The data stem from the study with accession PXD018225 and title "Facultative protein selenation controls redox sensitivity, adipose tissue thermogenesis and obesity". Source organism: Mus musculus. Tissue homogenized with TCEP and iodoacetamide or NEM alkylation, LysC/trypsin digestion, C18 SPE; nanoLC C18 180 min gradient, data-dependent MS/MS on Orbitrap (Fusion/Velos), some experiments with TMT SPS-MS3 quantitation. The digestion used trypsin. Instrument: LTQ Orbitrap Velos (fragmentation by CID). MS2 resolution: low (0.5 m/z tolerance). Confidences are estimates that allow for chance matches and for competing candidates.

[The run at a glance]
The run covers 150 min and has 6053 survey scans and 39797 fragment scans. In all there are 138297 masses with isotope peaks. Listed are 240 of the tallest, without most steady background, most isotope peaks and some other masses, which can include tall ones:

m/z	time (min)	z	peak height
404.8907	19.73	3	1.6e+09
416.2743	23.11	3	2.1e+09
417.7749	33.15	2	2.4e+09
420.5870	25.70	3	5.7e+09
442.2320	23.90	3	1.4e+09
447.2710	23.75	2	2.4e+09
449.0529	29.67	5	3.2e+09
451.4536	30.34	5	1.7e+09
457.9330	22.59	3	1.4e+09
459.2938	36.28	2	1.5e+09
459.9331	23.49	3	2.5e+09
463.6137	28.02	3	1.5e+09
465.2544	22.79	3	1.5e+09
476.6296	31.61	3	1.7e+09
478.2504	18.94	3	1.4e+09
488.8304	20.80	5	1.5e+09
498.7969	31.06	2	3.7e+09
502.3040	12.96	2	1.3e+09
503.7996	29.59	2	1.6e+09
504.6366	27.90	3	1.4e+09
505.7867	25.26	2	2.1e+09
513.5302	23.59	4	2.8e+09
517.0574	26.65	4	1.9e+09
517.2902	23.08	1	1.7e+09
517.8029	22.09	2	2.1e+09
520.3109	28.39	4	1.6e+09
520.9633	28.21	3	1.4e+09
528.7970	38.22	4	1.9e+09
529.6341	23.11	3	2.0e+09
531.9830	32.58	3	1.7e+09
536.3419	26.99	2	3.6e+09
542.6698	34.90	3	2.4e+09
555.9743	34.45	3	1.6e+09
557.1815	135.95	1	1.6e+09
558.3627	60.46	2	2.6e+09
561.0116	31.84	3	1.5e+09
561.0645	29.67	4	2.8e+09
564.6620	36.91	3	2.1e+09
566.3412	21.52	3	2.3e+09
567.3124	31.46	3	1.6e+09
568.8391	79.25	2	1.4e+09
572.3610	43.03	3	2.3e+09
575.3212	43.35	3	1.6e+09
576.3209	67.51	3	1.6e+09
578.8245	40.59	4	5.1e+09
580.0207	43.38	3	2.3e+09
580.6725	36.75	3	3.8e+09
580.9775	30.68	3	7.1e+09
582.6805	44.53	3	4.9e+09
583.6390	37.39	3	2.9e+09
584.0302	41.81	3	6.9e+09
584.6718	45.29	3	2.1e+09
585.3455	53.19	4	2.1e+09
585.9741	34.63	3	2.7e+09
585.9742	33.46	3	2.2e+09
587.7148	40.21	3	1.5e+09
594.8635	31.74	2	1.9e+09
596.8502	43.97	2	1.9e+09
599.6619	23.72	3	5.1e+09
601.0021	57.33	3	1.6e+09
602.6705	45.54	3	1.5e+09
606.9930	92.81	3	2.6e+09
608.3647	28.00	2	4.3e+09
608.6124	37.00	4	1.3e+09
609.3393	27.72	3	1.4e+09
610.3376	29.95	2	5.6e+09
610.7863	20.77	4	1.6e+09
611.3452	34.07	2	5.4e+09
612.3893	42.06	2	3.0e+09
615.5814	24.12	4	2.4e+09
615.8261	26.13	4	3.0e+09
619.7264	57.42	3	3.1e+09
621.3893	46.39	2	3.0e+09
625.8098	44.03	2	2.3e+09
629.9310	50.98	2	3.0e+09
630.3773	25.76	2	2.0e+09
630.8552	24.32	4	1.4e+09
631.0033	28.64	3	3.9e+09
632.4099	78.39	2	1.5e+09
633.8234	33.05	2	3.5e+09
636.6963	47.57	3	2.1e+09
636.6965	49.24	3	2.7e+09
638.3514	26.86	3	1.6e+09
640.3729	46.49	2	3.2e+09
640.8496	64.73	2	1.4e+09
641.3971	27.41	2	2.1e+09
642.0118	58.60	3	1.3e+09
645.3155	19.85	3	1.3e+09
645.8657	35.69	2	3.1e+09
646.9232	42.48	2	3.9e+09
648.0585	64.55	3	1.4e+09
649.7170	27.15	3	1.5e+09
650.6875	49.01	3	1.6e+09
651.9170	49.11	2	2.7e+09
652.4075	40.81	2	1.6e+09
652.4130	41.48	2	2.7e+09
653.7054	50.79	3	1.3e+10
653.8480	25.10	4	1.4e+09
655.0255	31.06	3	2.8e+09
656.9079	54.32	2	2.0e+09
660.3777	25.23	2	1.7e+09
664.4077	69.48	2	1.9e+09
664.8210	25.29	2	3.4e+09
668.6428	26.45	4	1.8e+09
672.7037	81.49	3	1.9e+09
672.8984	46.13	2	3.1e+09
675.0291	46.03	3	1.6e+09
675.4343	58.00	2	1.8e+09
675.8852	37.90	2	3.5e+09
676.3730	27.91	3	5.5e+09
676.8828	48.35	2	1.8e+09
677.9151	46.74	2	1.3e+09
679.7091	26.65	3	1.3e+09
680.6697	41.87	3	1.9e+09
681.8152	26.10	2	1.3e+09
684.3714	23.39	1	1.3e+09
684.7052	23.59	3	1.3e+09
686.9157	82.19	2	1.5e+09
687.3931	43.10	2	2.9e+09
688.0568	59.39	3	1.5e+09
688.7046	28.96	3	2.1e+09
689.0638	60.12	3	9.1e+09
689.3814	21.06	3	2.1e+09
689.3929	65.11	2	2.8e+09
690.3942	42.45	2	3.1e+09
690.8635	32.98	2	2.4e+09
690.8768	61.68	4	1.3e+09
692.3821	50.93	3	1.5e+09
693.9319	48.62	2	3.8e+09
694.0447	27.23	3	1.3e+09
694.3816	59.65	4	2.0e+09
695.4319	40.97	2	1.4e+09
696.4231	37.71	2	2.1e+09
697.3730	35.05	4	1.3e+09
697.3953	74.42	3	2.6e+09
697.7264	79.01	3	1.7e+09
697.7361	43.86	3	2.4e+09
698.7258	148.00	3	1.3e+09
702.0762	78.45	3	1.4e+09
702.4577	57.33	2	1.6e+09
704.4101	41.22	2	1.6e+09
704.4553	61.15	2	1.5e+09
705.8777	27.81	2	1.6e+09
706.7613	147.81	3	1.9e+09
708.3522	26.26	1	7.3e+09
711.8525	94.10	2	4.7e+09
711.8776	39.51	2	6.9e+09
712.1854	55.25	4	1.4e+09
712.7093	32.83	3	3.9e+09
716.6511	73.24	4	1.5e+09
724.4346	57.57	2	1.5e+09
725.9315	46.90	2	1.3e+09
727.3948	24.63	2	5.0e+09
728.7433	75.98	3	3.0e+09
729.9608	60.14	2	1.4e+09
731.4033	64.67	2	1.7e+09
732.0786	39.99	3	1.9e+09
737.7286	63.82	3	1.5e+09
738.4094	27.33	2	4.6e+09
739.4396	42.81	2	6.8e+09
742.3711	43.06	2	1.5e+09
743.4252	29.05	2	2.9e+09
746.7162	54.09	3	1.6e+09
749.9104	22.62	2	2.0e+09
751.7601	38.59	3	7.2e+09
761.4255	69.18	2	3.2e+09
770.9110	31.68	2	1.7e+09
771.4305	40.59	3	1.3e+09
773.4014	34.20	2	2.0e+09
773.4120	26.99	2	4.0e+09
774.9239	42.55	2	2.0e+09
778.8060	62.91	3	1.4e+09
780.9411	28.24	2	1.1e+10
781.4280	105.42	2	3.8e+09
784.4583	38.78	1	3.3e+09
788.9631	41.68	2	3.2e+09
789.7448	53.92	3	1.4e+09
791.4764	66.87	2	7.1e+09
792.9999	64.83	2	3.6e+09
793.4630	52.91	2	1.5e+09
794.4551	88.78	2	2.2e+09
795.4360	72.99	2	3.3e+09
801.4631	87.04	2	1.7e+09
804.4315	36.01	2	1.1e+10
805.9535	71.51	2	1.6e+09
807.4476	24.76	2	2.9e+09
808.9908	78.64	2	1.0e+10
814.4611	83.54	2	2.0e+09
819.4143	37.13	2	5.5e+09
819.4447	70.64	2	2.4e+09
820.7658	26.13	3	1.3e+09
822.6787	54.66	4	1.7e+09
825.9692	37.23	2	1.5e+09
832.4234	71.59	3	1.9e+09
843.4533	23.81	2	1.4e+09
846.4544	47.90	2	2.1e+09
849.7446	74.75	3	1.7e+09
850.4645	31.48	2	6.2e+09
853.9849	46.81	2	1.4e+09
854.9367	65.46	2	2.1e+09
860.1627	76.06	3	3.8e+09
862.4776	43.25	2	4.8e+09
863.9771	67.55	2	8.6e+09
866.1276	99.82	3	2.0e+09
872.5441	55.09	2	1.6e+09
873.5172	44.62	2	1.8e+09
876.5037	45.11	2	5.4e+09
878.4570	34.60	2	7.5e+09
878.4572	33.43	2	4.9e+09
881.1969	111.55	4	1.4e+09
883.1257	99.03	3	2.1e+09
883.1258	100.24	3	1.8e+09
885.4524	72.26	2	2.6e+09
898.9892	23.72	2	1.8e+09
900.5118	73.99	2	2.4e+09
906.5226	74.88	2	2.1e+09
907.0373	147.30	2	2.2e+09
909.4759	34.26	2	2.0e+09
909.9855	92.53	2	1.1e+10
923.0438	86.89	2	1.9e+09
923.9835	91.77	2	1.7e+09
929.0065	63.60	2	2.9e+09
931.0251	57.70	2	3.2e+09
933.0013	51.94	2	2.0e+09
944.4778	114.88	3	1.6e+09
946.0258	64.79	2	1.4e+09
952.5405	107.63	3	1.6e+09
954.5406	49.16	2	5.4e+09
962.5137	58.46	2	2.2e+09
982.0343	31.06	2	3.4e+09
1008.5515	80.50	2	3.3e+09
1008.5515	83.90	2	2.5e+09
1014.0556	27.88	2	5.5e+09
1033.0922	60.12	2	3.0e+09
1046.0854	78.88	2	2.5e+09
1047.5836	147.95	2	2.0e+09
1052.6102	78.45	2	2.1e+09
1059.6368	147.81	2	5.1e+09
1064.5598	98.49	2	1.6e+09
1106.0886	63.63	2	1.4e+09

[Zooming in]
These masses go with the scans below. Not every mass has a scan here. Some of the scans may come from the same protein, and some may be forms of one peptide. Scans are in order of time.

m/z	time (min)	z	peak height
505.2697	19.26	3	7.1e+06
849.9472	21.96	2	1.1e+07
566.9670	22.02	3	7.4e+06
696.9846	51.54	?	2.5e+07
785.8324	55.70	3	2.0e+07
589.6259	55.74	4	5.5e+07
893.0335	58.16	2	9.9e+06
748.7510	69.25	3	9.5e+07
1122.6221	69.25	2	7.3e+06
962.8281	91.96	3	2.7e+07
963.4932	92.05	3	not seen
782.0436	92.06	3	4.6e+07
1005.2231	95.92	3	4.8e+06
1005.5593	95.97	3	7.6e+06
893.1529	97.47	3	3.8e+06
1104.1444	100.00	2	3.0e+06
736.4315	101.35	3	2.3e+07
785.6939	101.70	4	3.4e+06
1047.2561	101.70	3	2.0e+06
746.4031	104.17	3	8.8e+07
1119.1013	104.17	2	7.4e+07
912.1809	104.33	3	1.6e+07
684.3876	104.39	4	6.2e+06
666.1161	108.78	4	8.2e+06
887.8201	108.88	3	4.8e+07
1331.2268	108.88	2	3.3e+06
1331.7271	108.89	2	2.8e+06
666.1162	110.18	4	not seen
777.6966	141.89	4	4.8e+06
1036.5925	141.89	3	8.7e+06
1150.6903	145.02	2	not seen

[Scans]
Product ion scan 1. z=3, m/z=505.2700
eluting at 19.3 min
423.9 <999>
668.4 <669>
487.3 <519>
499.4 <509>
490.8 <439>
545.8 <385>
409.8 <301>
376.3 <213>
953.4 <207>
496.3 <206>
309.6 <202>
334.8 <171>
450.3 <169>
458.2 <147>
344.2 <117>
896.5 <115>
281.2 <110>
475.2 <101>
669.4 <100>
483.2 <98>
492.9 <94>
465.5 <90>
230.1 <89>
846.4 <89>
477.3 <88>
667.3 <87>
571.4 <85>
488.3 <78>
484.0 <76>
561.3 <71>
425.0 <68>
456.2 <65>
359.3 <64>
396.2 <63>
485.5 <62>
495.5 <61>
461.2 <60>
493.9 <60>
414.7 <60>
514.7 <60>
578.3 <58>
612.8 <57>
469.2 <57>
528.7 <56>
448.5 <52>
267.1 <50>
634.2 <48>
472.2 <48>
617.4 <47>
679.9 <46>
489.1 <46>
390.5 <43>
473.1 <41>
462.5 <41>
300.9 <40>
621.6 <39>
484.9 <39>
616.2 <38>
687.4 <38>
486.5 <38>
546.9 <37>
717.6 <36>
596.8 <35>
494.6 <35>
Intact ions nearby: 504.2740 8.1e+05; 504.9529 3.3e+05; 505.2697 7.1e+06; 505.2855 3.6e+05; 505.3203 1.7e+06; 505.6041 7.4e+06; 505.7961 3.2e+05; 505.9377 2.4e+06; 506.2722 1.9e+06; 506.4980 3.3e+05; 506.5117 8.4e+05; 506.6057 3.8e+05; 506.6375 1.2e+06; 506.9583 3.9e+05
Ion assignments:
359.3	y3
458.2	y4
230.1	y4++
571.4	y5
668.4	y6
334.8	y6++
896.5	y7
953.4	y8
477.3	y8++
545.8	y9++
409.8	y10+++
561.3	b3
281.2	b3++
309.6	b4++
846.4	b5
423.9	b5++
472.2	b6++
528.7	b7++
578.3	b8++
396.2	a2
499.4	parent-H2O+++
669.4	y6 13C
Top candidate: [TMT6plex]-GHHGC[Nethylmaleimide]PLVSPR - 99%
Protein: Protein ABHD15 (Abhd15, Q5F2F2)

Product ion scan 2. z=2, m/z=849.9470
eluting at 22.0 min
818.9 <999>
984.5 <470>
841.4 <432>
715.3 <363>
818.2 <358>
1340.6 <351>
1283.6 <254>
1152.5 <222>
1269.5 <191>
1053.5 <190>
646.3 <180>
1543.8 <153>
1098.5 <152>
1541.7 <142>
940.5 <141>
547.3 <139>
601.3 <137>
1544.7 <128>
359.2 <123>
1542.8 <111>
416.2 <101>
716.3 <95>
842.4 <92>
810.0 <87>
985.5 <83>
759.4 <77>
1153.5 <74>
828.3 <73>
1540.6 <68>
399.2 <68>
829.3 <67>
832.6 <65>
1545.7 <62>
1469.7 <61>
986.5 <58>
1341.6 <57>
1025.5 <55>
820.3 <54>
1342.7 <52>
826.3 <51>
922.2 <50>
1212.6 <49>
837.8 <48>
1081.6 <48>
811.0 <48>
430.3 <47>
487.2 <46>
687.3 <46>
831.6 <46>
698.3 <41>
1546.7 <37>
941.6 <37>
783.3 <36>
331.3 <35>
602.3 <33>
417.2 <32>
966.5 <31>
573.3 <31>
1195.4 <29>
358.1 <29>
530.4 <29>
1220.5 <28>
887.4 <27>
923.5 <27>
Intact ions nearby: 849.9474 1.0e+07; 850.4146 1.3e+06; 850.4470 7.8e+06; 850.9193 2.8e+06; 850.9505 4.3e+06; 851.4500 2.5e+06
Ion assignments:
416.2	y4
547.3	y5
646.3	y6
759.4	y7
887.4	y8
984.5	y9
1098.5	y10
1212.6	y11
1269.5	y12
1340.6	y13
430.3	b2
487.2	b3
601.3	b4
715.3	b5
940.5	b7
1053.5	b8
1152.5	b9
1283.6	b10
399.2	y4-NH3
966.5	y9-H2O
1081.6	y10-NH3
698.3	b5-NH3
923.5	b7-NH3
331.3	a1
573.3	a4
687.3	a5
1025.5	a8
359.2	b1 or y3
841.4	parent-H2O++
417.2	y4 13C
602.3	b4 13C
716.3	b5 13C
941.6	b7 13C
985.5	y9 13C
1153.5	b9 13C
1341.6	y13 13C
Top candidate: [TMT6plex]-EAGNNPQIVMGPSR - 99%
Protein: Transmembrane gamma-carboxyglutamic acid protein 3 (Prrg3, Q6PAQ9)

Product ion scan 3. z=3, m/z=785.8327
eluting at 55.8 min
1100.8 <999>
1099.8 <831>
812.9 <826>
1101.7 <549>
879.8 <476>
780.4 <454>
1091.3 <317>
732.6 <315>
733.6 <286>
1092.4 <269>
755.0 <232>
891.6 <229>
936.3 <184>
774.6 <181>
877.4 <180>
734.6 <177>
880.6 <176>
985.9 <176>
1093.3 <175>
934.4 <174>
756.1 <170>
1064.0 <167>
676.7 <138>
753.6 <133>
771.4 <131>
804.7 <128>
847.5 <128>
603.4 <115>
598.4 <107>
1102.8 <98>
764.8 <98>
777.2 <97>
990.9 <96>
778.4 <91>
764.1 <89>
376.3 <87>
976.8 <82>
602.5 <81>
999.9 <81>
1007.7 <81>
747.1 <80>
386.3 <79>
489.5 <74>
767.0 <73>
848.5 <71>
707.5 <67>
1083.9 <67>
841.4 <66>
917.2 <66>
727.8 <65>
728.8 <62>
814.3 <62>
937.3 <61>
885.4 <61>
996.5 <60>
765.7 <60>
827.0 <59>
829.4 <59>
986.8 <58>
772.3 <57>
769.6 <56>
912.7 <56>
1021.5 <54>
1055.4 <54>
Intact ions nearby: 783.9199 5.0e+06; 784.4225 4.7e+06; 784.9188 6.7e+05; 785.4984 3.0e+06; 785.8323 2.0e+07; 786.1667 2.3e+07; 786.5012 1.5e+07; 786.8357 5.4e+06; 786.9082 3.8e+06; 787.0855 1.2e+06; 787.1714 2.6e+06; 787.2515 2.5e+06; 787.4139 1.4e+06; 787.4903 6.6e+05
Ion assignments:
376.3	y1
489.5	y2
603.4	y3
732.6	y4
847.5	y5
676.7	y7++
879.8	y11++
936.3	y12++
985.9	y13++
386.3	b1
598.4	b3
891.6	b6
755.0	b9++
812.9	b10++
877.4	b11++
934.4	b12++
990.9	b13++
829.4	y5-H2O
848.5	y5 13C
Top candidate: [TMT6plex]-RVLPPVIFK[TMT6plex]DENLK[TMT6plex] - 99%
Protein: Small ribosomal subunit protein mS22 (Mrps22, Q9CXW2)

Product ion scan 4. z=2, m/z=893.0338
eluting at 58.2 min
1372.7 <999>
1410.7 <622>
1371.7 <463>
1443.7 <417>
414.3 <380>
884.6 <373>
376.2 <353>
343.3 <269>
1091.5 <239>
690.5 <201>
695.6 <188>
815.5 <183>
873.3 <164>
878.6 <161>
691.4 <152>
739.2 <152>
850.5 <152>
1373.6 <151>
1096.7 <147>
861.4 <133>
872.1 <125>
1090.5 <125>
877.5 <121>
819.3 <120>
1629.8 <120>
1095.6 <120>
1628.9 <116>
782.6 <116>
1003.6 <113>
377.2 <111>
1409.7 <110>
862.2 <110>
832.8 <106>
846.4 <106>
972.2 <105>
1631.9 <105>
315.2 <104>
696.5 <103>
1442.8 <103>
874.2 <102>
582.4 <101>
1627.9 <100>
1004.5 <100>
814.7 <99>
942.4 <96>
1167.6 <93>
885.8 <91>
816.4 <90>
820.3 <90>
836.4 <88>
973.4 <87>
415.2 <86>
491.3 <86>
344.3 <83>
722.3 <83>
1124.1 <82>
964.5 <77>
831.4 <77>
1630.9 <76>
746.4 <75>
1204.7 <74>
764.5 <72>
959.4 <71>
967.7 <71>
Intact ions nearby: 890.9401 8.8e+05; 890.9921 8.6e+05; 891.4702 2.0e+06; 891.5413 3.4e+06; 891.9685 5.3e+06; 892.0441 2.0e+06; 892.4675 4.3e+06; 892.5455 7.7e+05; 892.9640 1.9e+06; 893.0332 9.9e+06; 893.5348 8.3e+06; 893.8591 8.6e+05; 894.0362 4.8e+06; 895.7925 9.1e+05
Ion assignments:
376.2	y1
491.3	y2
690.5	y4
819.3	y5
1003.6	y7
1090.5	y8
1371.7	y11
1442.8	y12
343.3	b1
414.3	b2
582.4	b4
695.6	b5
782.6	b6
1095.6	b9
1409.7	b12
764.5	b6-H2O
877.5	b7-H2O
315.2	a1
377.2	y1 13C
415.2	b2 13C
696.5	b5 13C
Top candidate: [TMT6plex]-IAPALSIAEAQDK[TMT6plex] - 99%
Protein: Sorting nexin-19 (Snx19, Q6P4T1)

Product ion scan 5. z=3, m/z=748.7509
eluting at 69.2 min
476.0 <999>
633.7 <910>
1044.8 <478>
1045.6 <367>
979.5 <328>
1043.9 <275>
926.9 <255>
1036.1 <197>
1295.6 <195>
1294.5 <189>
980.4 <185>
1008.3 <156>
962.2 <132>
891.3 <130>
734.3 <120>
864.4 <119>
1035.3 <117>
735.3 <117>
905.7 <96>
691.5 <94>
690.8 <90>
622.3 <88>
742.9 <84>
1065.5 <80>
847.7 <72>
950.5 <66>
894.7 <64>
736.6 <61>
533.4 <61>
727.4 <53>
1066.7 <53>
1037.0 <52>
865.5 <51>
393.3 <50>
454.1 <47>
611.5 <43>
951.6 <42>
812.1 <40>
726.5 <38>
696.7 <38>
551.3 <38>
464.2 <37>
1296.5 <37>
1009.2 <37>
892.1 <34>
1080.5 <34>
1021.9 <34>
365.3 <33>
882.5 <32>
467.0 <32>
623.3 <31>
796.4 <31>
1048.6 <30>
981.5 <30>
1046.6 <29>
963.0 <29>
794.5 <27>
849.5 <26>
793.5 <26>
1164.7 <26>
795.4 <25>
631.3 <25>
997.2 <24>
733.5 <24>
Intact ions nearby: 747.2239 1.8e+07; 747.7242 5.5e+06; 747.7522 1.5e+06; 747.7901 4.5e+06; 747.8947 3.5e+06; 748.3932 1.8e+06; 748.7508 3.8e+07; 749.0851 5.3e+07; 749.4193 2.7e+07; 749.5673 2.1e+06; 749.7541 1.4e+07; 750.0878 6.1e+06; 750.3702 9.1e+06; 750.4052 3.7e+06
Ion assignments:
849.5	y5
950.5	y6
476.0	y6++
1065.5	y7
1164.7	y8
633.7	y9++
690.8	y10++
812.1	y12++
891.3	y14++
926.9	y15++
393.3	b1
464.2	b2
551.3	b3
622.3	b4
864.4	b6
979.5	b7
1080.5	b8
1294.5	b10
905.7	b13++
962.2	b14++
1035.3	b15++
1048.6	y7-NH3
365.3	a1
742.9	parent-H2O+++
623.3	b4 13C
865.5	b6 13C
951.6	y6 13C
980.4	b7 13C
1066.7	y7 13C
Top candidate: [TMT6plex]-YASALEDTVDTGK[TMT6plex]LFR - 99%
Protein: Protein ABHD15 (Abhd15, Q5F2F2)

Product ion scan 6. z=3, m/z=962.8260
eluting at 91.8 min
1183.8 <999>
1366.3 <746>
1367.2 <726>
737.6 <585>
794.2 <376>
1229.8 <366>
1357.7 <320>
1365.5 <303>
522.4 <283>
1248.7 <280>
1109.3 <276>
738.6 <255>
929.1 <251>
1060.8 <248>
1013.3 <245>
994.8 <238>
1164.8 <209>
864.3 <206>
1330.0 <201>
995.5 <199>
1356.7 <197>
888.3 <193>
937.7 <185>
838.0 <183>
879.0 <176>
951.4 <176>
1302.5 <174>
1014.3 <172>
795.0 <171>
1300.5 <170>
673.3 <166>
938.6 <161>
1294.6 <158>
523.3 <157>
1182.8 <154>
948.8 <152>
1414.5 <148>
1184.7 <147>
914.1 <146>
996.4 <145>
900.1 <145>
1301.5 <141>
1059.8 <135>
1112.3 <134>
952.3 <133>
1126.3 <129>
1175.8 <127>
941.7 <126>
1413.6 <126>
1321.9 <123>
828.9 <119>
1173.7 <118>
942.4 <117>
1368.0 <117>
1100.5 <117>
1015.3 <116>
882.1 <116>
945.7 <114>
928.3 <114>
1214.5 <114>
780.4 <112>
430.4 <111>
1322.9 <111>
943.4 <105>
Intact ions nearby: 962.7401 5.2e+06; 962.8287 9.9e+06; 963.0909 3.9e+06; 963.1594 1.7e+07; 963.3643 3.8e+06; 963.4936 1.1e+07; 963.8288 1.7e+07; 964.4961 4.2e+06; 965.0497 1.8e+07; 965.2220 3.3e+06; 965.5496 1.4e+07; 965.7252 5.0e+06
Ion assignments:
522.4	y4
1013.3	y8
1112.3	y9
1300.5	y11
1413.6	y12
737.6	b9++
794.2	b10++
888.3	b12++
937.7	b13++
994.8	b14++
1356.7	b20++
430.4	b2 or b6++
1014.3	y8 13C
1301.5	y11 13C
Top candidate: [TMT6plex]-AEIQGMK[TMT6plex]QELSTVNMMDEFAR - 99%
Protein: Guided entry of tail-anchored proteins factor 1 (Get1, Q8K0D7)

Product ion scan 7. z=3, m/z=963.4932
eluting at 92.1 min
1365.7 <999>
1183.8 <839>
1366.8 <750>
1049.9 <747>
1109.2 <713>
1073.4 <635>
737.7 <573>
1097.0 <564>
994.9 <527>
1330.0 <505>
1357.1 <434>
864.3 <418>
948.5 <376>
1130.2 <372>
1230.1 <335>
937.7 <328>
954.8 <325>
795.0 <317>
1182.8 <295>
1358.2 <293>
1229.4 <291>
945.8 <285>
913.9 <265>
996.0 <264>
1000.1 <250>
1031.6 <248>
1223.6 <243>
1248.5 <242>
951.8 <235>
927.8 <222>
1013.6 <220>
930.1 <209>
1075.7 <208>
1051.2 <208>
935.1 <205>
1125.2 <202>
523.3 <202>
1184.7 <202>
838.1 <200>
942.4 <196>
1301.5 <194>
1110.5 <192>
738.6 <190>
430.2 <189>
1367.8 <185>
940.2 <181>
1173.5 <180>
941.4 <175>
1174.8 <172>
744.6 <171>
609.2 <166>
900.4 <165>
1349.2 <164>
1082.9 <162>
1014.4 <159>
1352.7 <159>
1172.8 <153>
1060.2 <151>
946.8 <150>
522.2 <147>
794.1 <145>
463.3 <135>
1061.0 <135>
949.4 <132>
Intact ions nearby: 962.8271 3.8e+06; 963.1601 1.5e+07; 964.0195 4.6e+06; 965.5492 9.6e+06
Ion assignments:
522.2	y4
1301.5	y11
1109.2	y17++
1173.5	y18++
430.2	b2
609.2	b7++
737.7	b9++
794.1	b10++
937.7	b13++
994.9	b14++
1183.8	b17++
1248.5	b18++
1357.1	b20++
Top candidate: [TMT6plex]-AEIQGMK[TMT6plex]QELSTVN[Deamidated]MMDEFAR isolated at M+1 - 80%; or [TMT6plex]-AEIQGMK[TMT6plex]Q[Deamidated]ELSTVNMMDEFAR isolated at M+1 - 5%
Protein: Guided entry of tail-anchored proteins factor 1 (Get1, Q8K0D7)

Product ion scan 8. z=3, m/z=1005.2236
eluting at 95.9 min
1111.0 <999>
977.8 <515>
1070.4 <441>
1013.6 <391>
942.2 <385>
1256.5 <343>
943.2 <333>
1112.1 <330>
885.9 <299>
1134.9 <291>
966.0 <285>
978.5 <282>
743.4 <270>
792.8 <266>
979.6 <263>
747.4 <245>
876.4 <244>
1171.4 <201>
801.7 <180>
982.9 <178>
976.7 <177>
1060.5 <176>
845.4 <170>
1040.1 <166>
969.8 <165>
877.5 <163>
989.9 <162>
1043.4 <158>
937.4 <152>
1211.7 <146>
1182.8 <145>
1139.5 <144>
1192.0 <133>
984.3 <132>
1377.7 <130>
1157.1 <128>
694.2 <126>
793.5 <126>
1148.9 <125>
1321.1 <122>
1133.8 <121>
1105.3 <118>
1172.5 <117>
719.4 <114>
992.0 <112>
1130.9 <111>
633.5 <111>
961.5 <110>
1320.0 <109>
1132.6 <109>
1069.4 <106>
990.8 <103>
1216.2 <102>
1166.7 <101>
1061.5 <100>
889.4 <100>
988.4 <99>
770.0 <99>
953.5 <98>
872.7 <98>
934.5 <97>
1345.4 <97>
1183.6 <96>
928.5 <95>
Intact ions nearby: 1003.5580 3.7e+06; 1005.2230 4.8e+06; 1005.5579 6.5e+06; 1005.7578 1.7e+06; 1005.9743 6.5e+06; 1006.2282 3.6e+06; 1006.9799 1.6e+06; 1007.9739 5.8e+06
Ion assignments:
633.5	y3
747.4	y4
876.4	y5
1060.5	y7
942.2	b13++
977.8	b14++
1320.0	b20++
877.5	y5 13C
1061.5	y7 13C
Top candidate: [TMT6plex]-GFK[TMT6plex]DTSQYVVGELAALENEQK[TMT6plex] - 99%
Protein: EH domain-binding protein 1 (Ehbp1, Q69ZW3)

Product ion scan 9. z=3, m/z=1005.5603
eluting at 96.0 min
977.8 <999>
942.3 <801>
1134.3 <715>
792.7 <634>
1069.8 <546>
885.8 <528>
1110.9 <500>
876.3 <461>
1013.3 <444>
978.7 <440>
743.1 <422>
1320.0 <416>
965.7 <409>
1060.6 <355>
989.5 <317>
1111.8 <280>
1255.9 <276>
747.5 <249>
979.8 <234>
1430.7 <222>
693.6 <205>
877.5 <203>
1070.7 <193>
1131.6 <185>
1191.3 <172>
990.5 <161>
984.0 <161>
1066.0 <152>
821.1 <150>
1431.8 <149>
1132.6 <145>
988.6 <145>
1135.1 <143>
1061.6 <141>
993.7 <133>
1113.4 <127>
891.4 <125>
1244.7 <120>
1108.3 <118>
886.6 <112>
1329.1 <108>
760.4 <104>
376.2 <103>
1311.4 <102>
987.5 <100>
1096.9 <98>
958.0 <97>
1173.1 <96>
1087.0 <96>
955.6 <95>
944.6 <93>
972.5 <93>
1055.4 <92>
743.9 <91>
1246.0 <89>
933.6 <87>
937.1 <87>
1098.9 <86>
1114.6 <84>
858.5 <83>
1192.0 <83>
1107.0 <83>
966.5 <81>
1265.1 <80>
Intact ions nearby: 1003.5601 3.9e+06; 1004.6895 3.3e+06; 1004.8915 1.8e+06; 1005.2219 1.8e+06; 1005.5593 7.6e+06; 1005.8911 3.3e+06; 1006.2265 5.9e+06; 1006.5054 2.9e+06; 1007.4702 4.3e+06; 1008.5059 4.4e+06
Ion assignments:
376.2	y1
747.5	y4
876.3	y5
989.5	y6
1060.6	y7
1131.6	y8
1244.7	y9
1430.7	y11
693.6	b8++
743.1	b9++
792.7	b10++
821.1	b11++
885.8	b12++
942.3	b13++
977.8	b14++
1013.3	b15++
1069.8	b16++
1134.3	b17++
1191.3	b18++
1255.9	b19++
1320.0	b20++
972.5	y6-NH3
877.5	y5 13C
990.5	y6 13C
1061.6	y7 13C
1132.6	y8 13C
1431.8	y11 13C
Top candidate: [TMT6plex]-GFK[TMT6plex]DTSQYVVGELAALENEQK[TMT6plex] isolated at M+1 - 99%
Protein: EH domain-binding protein 1 (Ehbp1, Q69ZW3)

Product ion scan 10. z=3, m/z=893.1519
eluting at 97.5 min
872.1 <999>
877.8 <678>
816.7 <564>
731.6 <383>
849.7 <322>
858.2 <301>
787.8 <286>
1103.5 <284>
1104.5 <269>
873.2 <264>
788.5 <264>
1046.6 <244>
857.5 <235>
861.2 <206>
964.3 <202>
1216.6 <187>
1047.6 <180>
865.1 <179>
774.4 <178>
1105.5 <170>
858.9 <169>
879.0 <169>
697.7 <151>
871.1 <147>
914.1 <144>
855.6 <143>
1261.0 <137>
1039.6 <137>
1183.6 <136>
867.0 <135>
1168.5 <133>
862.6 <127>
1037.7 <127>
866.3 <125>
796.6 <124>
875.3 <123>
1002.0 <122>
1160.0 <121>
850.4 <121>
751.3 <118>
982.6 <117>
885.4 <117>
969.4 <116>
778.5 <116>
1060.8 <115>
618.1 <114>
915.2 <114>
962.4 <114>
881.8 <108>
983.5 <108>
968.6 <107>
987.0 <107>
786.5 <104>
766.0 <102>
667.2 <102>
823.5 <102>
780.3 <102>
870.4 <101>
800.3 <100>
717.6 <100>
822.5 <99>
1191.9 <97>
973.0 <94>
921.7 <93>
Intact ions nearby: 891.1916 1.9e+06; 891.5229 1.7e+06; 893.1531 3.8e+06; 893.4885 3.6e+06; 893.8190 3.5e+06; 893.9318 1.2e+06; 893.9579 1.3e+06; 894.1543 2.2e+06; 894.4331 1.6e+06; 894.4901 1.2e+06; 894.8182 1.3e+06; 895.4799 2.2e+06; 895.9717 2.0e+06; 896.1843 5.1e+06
Ion assignments:
751.3	y3
850.4	y4
1046.6	y6
1103.5	y7
1216.6	y8
855.6	y11++
796.6	b5
968.6	b7
731.6	b10++
787.8	b11++
816.7	b12++
865.1	b13++
964.3	b15++
1037.7	b16++
Top candidate: [TMT6plex]-QLILVGDHC[Nethylmaleimide]QLGPVVM[Oxidation]C[Nethylmaleimide]K[TMT6plex] - 99%
Protein: Regulator of nonsense transcripts 1 (Upf1, Q9EPU0)

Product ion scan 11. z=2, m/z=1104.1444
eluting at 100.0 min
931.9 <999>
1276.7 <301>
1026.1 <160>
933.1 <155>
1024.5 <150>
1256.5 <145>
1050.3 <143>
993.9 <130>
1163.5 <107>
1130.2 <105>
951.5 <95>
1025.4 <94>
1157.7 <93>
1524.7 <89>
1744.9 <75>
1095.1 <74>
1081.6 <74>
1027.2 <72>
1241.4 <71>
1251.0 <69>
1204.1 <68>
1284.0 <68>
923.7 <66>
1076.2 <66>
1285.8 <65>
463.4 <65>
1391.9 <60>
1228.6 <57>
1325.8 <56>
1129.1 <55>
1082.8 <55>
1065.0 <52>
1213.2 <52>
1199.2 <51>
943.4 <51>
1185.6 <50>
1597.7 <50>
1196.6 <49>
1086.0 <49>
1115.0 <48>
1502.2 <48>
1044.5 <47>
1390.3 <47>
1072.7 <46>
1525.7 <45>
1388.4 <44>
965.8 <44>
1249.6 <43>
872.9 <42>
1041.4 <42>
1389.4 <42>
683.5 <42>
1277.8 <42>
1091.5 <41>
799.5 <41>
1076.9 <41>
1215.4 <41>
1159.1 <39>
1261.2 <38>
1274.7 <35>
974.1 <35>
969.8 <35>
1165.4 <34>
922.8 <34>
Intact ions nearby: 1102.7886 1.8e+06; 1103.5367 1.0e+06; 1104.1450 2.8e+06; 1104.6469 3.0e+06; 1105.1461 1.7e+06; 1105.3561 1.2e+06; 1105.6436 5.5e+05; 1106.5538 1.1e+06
Ion assignments:
463.4	y2
951.5	y5
1050.3	y6
1163.5	y7
1276.7	y8
1391.9	y9
931.9	y11++
1044.5	b5
1157.7	b6
1256.5	b7
1597.7	b9
1744.9	b10
1228.6	a7
1095.1	parent-H2O++
1277.8	y8 13C
Top candidate: [TMT6plex]-DNK[TMT6plex]DLIVC[Nethylmaleimide]LFSK[TMT6plex] - 99%
Protein: Unconventional myosin-Id (Myo1d, Q5SYD0)

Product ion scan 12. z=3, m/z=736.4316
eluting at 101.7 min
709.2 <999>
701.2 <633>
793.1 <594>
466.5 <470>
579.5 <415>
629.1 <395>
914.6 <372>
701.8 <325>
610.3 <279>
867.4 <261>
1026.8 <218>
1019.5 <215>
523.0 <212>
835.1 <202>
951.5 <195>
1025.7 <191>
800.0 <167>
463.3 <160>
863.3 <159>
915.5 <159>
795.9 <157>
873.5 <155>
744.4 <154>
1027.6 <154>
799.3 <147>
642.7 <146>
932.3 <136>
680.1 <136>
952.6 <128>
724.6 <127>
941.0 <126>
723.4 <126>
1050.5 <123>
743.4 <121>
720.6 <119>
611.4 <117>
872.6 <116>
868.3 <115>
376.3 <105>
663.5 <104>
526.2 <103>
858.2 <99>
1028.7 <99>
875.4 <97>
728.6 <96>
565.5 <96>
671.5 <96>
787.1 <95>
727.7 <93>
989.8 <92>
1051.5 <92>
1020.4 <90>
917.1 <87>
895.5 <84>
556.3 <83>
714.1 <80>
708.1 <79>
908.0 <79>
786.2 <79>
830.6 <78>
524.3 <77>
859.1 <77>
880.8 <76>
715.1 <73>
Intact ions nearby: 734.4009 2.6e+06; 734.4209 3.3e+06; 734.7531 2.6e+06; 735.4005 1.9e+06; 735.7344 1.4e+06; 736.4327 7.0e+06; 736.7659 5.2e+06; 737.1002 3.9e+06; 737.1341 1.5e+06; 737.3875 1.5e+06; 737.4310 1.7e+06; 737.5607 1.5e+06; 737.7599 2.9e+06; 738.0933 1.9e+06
Same neutral mass as scan 11, in a different charge state, but 2 min later. Recurring here: scan 11's y2, y5, y6 and y11++.
Ion assignments:
376.3	y1
463.3	y2
610.3	y3
723.4	y4
951.5	y5
1050.5	y6
875.4	y10++
932.3	y11++
466.5	b4++
523.0	b5++
579.5	b6++
629.1	b7++
611.4	y3 13C
952.6	y5 13C
1051.5	y6 13C
Top candidate: [TMT6plex]-DNK[TMT6plex]DLIVC[Nethylmaleimide]LFSK[TMT6plex] - 99%
Protein: Unconventional myosin-Id (Myo1d, Q5SYD0)

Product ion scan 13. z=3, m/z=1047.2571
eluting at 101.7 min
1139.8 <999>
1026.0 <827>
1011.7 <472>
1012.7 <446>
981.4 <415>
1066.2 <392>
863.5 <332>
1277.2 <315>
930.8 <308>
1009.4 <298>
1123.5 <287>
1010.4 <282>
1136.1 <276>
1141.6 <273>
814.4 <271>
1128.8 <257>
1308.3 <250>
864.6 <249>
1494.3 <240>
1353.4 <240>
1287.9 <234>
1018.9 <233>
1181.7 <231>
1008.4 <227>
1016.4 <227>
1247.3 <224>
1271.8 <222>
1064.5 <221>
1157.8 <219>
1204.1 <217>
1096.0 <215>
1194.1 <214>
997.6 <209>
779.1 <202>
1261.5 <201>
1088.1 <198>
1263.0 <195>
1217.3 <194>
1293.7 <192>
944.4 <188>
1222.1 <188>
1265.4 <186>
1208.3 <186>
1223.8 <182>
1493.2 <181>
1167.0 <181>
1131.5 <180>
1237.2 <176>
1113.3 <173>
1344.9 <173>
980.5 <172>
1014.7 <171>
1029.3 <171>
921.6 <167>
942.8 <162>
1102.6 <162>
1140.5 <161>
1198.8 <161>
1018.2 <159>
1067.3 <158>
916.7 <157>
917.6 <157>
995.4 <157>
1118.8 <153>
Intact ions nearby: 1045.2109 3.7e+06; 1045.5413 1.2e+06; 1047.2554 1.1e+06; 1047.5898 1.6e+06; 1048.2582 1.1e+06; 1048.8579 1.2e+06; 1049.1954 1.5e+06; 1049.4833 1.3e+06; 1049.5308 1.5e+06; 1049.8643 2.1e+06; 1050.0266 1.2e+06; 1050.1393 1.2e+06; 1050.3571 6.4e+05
Ion assignments:
1123.5	y8
814.4	b3
980.5	b14++
863.5	y6 or y15++
Top candidate: [TMT6plex]-INK[TMT6plex]DWLEGTSQGATGIFPGSFVK[TMT6plex] - 90%
Protein: Neutrophil cytosol factor 4 (Ncf4, P97369)

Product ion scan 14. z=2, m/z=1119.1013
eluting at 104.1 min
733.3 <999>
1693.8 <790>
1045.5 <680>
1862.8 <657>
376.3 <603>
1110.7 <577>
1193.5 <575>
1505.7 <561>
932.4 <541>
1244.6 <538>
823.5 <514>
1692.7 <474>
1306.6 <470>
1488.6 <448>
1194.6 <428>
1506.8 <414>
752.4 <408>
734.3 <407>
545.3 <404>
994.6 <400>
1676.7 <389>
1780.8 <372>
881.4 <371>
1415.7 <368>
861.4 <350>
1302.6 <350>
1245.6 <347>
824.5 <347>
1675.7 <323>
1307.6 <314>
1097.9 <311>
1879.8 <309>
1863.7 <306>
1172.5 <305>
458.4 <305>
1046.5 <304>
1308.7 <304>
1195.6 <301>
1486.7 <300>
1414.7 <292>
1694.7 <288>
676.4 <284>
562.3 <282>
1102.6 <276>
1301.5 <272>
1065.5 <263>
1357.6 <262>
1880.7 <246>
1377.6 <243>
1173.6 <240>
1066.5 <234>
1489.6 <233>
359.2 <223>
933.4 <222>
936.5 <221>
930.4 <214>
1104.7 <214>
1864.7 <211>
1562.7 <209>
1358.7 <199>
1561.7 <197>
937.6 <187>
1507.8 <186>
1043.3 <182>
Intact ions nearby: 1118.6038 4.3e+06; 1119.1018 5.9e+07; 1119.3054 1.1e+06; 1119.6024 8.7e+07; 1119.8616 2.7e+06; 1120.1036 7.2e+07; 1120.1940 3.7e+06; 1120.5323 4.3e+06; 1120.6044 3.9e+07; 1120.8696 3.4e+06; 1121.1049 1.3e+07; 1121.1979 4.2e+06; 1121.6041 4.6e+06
Ion assignments:
376.3	y1
562.3	y2
676.4	y3
823.5	y4
936.5	y5
1065.5	y6
1194.6	y7
1692.7	y12
359.2	b1
458.4	b2
545.3	b3
930.4	b7
1172.5	b9
1301.5	b10
1414.7	b11
1561.7	b12
1675.7	b13
824.5	y4 13C
1173.6	b9 13C
1195.6	y7 13C
1562.7	b12 13C
1676.7	b13 13C
Top candidate: [TMT6plex]-EVSPSSNLEEIFNWK[TMT6plex] - 99%
Protein: Protein ABHD15 (Abhd15, Q5F2F2)

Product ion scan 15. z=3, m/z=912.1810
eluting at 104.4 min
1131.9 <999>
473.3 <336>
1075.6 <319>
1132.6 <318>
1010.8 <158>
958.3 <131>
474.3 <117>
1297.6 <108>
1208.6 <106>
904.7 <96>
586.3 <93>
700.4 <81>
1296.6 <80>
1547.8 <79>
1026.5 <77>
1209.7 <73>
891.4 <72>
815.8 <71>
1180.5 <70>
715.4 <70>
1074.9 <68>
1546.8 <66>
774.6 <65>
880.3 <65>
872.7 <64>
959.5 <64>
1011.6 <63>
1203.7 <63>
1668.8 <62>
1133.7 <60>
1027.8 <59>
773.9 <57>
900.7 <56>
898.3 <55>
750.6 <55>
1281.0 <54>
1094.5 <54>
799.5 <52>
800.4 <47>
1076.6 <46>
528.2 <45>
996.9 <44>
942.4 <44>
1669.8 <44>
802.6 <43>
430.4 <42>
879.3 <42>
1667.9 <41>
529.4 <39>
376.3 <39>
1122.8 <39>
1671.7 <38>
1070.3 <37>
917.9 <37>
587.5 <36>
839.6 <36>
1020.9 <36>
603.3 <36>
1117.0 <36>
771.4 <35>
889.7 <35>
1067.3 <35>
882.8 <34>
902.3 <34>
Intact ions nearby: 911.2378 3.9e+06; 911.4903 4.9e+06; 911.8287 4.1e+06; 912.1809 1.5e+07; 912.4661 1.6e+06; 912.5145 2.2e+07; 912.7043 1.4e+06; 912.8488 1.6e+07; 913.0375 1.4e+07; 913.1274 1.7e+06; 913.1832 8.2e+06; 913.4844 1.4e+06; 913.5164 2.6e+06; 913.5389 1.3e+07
Ion assignments:
376.3	y1
473.3	y2
586.3	y3
942.4	y14++
528.2	b3
1094.5	b8
1208.6	b9
1546.8	b12
773.9	b12++
1010.8	b16++
1131.9	b18++
474.3	y2 13C
587.5	y3 13C
1209.7	b9 13C
1547.8	b12 13C
Top candidate: [TMT6plex]-LGQPLLNENPQLTEGWEIPK[TMT6plex] - 90%
Protein: Zinc finger CCHC domain-containing protein 8 (Zcchc8, Q9CYA6)

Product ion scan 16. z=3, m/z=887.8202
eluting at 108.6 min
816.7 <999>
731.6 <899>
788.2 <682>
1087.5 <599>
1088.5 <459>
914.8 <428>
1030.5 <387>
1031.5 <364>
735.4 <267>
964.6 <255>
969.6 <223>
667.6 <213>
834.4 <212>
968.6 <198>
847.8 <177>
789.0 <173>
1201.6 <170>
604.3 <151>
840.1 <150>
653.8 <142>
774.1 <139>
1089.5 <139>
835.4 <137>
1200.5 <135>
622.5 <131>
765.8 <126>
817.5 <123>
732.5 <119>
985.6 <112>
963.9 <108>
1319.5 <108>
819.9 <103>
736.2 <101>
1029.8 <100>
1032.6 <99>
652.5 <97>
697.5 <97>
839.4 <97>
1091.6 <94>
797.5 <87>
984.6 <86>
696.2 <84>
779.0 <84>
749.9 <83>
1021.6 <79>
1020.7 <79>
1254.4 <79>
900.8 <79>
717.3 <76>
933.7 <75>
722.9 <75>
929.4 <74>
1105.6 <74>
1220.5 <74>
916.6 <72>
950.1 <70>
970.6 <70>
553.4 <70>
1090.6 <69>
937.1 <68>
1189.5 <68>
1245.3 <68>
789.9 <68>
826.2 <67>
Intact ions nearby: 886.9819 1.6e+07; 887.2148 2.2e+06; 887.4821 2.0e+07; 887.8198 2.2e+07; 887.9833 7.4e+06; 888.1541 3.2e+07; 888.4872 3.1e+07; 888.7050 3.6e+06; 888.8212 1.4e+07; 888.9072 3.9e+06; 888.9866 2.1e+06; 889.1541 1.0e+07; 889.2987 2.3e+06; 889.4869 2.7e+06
Relative to scan 10, this peptide measures about 16.00 Da lighter. Recurring here: that scan's b7, b10++, b11++, b12++ and b15++. Shifted by that mass, divided by the ion's charge: that scan's b16++ to 1029.8, y3 to 735.4, y4 to 834.4, y6 to 1030.5, y7 to 1087.5.
Ion assignments:
604.3	y2
735.4	y3
834.4	y4
1030.5	y6
1087.5	y7
1200.5	y8
697.5	b4
968.6	b7
1105.6	b8
553.4	b8++
667.6	b9++
731.6	b10++
788.2	b11++
816.7	b12++
914.8	b14++
963.9	b15++
1029.8	b16++
717.3	y3-H2O
1020.7	b16-H2O++
779.0	y10++ or b11-H2O++
736.2	y3 13C
835.4	y4 13C
1088.5	y7 13C
Top candidate: [TMT6plex]-QLILVGDHC[Nethylmaleimide]QLGPVVMC[Nethylmaleimide]K[TMT6plex] - 99%
Protein: Regulator of nonsense transcripts 1 (Upf1, Q9EPU0)

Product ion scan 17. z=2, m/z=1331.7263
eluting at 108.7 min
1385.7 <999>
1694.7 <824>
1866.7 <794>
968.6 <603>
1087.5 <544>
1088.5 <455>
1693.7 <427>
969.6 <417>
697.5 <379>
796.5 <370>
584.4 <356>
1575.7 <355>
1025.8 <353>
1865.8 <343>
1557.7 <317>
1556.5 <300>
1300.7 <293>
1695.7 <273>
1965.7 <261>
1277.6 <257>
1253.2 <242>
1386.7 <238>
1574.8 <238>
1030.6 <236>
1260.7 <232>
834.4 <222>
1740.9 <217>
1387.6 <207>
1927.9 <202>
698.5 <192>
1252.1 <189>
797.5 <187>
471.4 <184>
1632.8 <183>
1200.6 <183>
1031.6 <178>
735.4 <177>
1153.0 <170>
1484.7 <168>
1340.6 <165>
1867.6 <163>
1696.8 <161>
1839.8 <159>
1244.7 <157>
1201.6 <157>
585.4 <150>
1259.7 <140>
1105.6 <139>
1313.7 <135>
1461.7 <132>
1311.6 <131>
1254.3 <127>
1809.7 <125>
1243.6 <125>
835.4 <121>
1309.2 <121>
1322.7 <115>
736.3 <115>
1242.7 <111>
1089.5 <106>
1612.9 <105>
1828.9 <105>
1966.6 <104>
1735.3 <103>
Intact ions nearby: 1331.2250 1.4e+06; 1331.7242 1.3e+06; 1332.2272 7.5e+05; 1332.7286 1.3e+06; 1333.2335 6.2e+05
Ion assignments:
735.4	y3
834.4	y4
1030.6	y6
1087.5	y7
1200.6	y8
1693.7	y11
1865.8	y13
471.4	b2
584.4	b3
697.5	b4
796.5	b5
968.6	b7
1105.6	b8
1461.7	b10
1574.8	b11
1311.6	y9-NH3
585.4	b3 13C
698.5	b4 13C
797.5	b5 13C
969.6	b7 13C
1031.6	y6 13C
1088.5	y7 13C
1201.6	y8 13C
Top candidate: [TMT6plex]-QLILVGDHC[Nethylmaleimide]QLGPVVMC[Nethylmaleimide]K[TMT6plex] isolated at M+1 - 98%
Protein: Regulator of nonsense transcripts 1 (Upf1, Q9EPU0)

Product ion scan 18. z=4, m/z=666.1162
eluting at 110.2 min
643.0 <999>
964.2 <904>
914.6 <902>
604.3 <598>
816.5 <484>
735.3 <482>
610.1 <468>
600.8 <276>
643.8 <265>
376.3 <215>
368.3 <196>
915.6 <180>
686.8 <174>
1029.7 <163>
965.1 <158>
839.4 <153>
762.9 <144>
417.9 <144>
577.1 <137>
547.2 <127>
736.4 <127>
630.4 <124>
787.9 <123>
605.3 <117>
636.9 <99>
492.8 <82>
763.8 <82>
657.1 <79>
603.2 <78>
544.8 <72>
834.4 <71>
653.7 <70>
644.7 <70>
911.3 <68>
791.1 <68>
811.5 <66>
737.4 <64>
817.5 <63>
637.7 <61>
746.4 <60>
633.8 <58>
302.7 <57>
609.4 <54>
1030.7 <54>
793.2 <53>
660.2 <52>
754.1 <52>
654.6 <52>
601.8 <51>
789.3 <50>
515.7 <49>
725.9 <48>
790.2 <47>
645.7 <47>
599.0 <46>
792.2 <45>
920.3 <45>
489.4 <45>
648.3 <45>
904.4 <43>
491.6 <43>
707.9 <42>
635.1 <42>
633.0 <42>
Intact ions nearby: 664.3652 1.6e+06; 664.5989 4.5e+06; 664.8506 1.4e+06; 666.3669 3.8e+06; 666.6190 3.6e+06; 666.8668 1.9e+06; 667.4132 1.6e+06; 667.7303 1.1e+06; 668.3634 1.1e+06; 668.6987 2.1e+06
Same neutral mass as scan 16, at another charge, but 2 min later. The peaks in common include scan 16's b11++, b12++, b14++, b15++, b16++, y2, y3 and y4.
Ion assignments:
376.3	y1
604.3	y2
735.3	y3
368.3	y3++
834.4	y4
417.9	y4++
600.8	y8++
787.9	b11++
816.5	b12++
914.6	b14++
964.2	b15++
1029.7	b16++
605.3	y2 13C
736.4	y3 13C
Top candidate: [TMT6plex]-QLILVGDHC[Nethylmaleimide]QLGPVVMC[Nethylmaleimide]K[TMT6plex] - 90%
Protein: Regulator of nonsense transcripts 1 (Upf1, Q9EPU0)

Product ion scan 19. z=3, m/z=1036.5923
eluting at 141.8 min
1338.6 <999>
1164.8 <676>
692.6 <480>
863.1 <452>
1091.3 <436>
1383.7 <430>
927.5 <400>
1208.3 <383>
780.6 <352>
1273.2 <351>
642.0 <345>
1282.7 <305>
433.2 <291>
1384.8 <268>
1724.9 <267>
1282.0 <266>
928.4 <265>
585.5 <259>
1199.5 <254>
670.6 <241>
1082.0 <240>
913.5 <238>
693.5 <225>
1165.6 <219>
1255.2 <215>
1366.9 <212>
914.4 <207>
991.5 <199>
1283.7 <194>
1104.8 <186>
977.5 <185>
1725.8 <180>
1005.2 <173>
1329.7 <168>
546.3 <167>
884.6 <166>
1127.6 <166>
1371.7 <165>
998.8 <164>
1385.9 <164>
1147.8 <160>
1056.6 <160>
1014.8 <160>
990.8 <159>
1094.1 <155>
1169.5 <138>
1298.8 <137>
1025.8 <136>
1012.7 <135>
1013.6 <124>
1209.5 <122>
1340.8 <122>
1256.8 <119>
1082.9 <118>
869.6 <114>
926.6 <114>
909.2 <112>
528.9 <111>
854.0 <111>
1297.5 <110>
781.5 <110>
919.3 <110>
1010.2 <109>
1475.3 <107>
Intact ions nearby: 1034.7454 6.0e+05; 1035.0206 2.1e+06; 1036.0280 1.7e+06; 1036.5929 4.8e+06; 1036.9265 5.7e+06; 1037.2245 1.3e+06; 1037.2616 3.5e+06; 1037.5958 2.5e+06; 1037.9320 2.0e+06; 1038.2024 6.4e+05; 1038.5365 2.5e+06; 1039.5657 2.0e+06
Ion assignments:
433.2	y2
546.3	y3
780.6	y5
927.5	y6
1127.6	y8
1256.8	y9
1724.9	y13
863.1	y13++
913.5	y14++
1056.6	b8
528.9	b8++
1169.5	b9
585.5	b9++
1282.7	b10
642.0	b10++
1383.7	b11
692.6	b11++
869.6	b14++
926.6	b15++
991.5	b16++
1091.3	b18++
1164.8	b19++
1208.3	b20++
1282.0	b21++
1338.6	b22++
1366.9	b23++
781.5	y5 13C
928.4	y6 13C
1283.7	b10 13C
1384.8	b11 13C
1725.8	y13 13C
Top candidate: [TMT6plex]-RVTNVGSLLLTPQENESLFSFLGK[TMT6plex] - 99%
Protein: Actin nucleation-promoting factor WASL (Wasl, Q91YD9)

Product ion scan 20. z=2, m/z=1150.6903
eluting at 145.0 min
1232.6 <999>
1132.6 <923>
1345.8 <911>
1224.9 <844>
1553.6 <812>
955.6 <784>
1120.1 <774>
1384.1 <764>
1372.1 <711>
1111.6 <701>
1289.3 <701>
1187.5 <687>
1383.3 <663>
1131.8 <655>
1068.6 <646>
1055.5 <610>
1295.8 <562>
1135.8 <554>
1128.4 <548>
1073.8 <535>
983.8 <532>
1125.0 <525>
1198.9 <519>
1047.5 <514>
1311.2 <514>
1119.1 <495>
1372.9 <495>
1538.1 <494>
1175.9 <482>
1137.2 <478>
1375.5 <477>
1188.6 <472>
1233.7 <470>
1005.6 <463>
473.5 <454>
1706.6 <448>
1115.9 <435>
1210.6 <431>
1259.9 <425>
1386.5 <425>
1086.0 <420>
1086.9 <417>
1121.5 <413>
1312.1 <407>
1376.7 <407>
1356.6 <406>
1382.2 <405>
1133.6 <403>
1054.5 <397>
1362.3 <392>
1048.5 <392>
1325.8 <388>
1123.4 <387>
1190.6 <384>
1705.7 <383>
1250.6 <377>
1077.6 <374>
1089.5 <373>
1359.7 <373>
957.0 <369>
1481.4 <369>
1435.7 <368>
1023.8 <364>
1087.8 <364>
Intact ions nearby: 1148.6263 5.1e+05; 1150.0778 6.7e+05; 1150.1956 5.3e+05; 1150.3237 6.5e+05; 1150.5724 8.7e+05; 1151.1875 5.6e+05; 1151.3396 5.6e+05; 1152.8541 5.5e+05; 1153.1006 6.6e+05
Ion assignments:
473.5	y2
955.6	y7
1068.6	y8
1224.9	y10
1295.8	y11
1538.1	y13
1005.6	b7
1345.8	b11
Top candidate: [TMT6plex]-GLISYLEAGVLPSALNPK[TMT6plex] - 90%
Protein: Mitochondrial dynamics protein MID51 (Mief1, Q8BGV8)

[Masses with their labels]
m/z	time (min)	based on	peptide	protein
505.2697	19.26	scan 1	[TMT6plex]-GHHGC[Nethylmaleimide]PLVSPR	Abhd15
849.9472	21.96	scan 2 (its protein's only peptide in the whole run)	[TMT6plex]-EAGNNPQIVMGPSR	Prrg3 (rests on one peptide)
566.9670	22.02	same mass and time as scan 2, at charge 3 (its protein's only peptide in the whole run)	[TMT6plex]-EAGNNPQIVMGPSR	Prrg3 (rests on one peptide)
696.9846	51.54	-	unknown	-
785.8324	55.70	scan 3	[TMT6plex]-RVLPPVIFK[TMT6plex]DENLK[TMT6plex]	Mrps22
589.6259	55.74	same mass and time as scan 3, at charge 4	[TMT6plex]-RVLPPVIFK[TMT6plex]DENLK[TMT6plex]	Mrps22
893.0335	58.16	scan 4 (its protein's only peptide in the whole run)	[TMT6plex]-IAPALSIAEAQDK[TMT6plex]	Snx19 (rests on one peptide)
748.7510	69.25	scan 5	[TMT6plex]-YASALEDTVDTGK[TMT6plex]LFR	Abhd15
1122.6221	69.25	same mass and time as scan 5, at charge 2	[TMT6plex]-YASALEDTVDTGK[TMT6plex]LFR	Abhd15
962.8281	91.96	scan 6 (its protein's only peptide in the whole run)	[TMT6plex]-AEIQGMK[TMT6plex]QELSTVNMMDEFAR	Get1 (rests on one peptide)
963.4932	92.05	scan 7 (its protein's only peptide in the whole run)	[TMT6plex]-AEIQGMK[TMT6plex]QELSTVN[Deamidated]MMDEFAR isolated at M+1 (uncertain)	Get1 (rests on one peptide)
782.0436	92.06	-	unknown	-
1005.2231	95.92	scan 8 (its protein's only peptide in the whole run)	[TMT6plex]-GFK[TMT6plex]DTSQYVVGELAALENEQK[TMT6plex]	Ehbp1 (rests on one peptide)
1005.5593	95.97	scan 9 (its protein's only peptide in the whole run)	[TMT6plex]-GFK[TMT6plex]DTSQYVVGELAALENEQK[TMT6plex] isolated at M+1	Ehbp1 (rests on one peptide)
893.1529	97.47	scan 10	[TMT6plex]-QLILVGDHC[Nethylmaleimide]QLGPVVM[Oxidation]C[Nethylmaleimide]K[TMT6plex]	Upf1
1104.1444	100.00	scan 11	[TMT6plex]-DNK[TMT6plex]DLIVC[Nethylmaleimide]LFSK[TMT6plex]	Myo1d
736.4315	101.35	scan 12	[TMT6plex]-DNK[TMT6plex]DLIVC[Nethylmaleimide]LFSK[TMT6plex]	Myo1d
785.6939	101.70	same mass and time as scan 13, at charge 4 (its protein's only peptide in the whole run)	[TMT6plex]-INK[TMT6plex]DWLEGTSQGATGIFPGSFVK[TMT6plex]	Ncf4 (rests on one peptide)
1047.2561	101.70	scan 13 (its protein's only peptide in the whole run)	[TMT6plex]-INK[TMT6plex]DWLEGTSQGATGIFPGSFVK[TMT6plex]	Ncf4 (rests on one peptide)
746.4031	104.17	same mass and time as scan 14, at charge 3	[TMT6plex]-EVSPSSNLEEIFNWK[TMT6plex]	Abhd15
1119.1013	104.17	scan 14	[TMT6plex]-EVSPSSNLEEIFNWK[TMT6plex]	Abhd15
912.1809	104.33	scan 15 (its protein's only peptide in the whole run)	[TMT6plex]-LGQPLLNENPQLTEGWEIPK[TMT6plex]	Zcchc8 (rests on one peptide)
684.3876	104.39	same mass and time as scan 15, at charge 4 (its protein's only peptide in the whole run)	[TMT6plex]-LGQPLLNENPQLTEGWEIPK[TMT6plex]	Zcchc8 (rests on one peptide)
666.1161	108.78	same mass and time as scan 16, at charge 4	[TMT6plex]-QLILVGDHC[Nethylmaleimide]QLGPVVMC[Nethylmaleimide]K[TMT6plex]	Upf1
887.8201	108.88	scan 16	[TMT6plex]-QLILVGDHC[Nethylmaleimide]QLGPVVMC[Nethylmaleimide]K[TMT6plex]	Upf1
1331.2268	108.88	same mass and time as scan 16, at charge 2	[TMT6plex]-QLILVGDHC[Nethylmaleimide]QLGPVVMC[Nethylmaleimide]K[TMT6plex]	Upf1
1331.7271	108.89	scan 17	[TMT6plex]-QLILVGDHC[Nethylmaleimide]QLGPVVMC[Nethylmaleimide]K[TMT6plex] isolated at M+1	Upf1
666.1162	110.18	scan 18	[TMT6plex]-QLILVGDHC[Nethylmaleimide]QLGPVVMC[Nethylmaleimide]K[TMT6plex]	Upf1
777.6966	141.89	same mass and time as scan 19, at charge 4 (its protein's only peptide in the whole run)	[TMT6plex]-RVTNVGSLLLTPQENESLFSFLGK[TMT6plex]	Wasl (rests on one peptide)
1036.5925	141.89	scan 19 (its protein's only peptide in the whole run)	[TMT6plex]-RVTNVGSLLLTPQENESLFSFLGK[TMT6plex]	Wasl (rests on one peptide)
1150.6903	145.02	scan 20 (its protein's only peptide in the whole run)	[TMT6plex]-GLISYLEAGVLPSALNPK[TMT6plex]	Mief1 (rests on one peptide)

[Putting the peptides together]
- Scans 1, 5 and 14: 3 peptides of Protein ABHD15 (Abhd15, Q5F2F2). These scans cover residues 186-196, 286-301 and 440-454 of its 459 residues.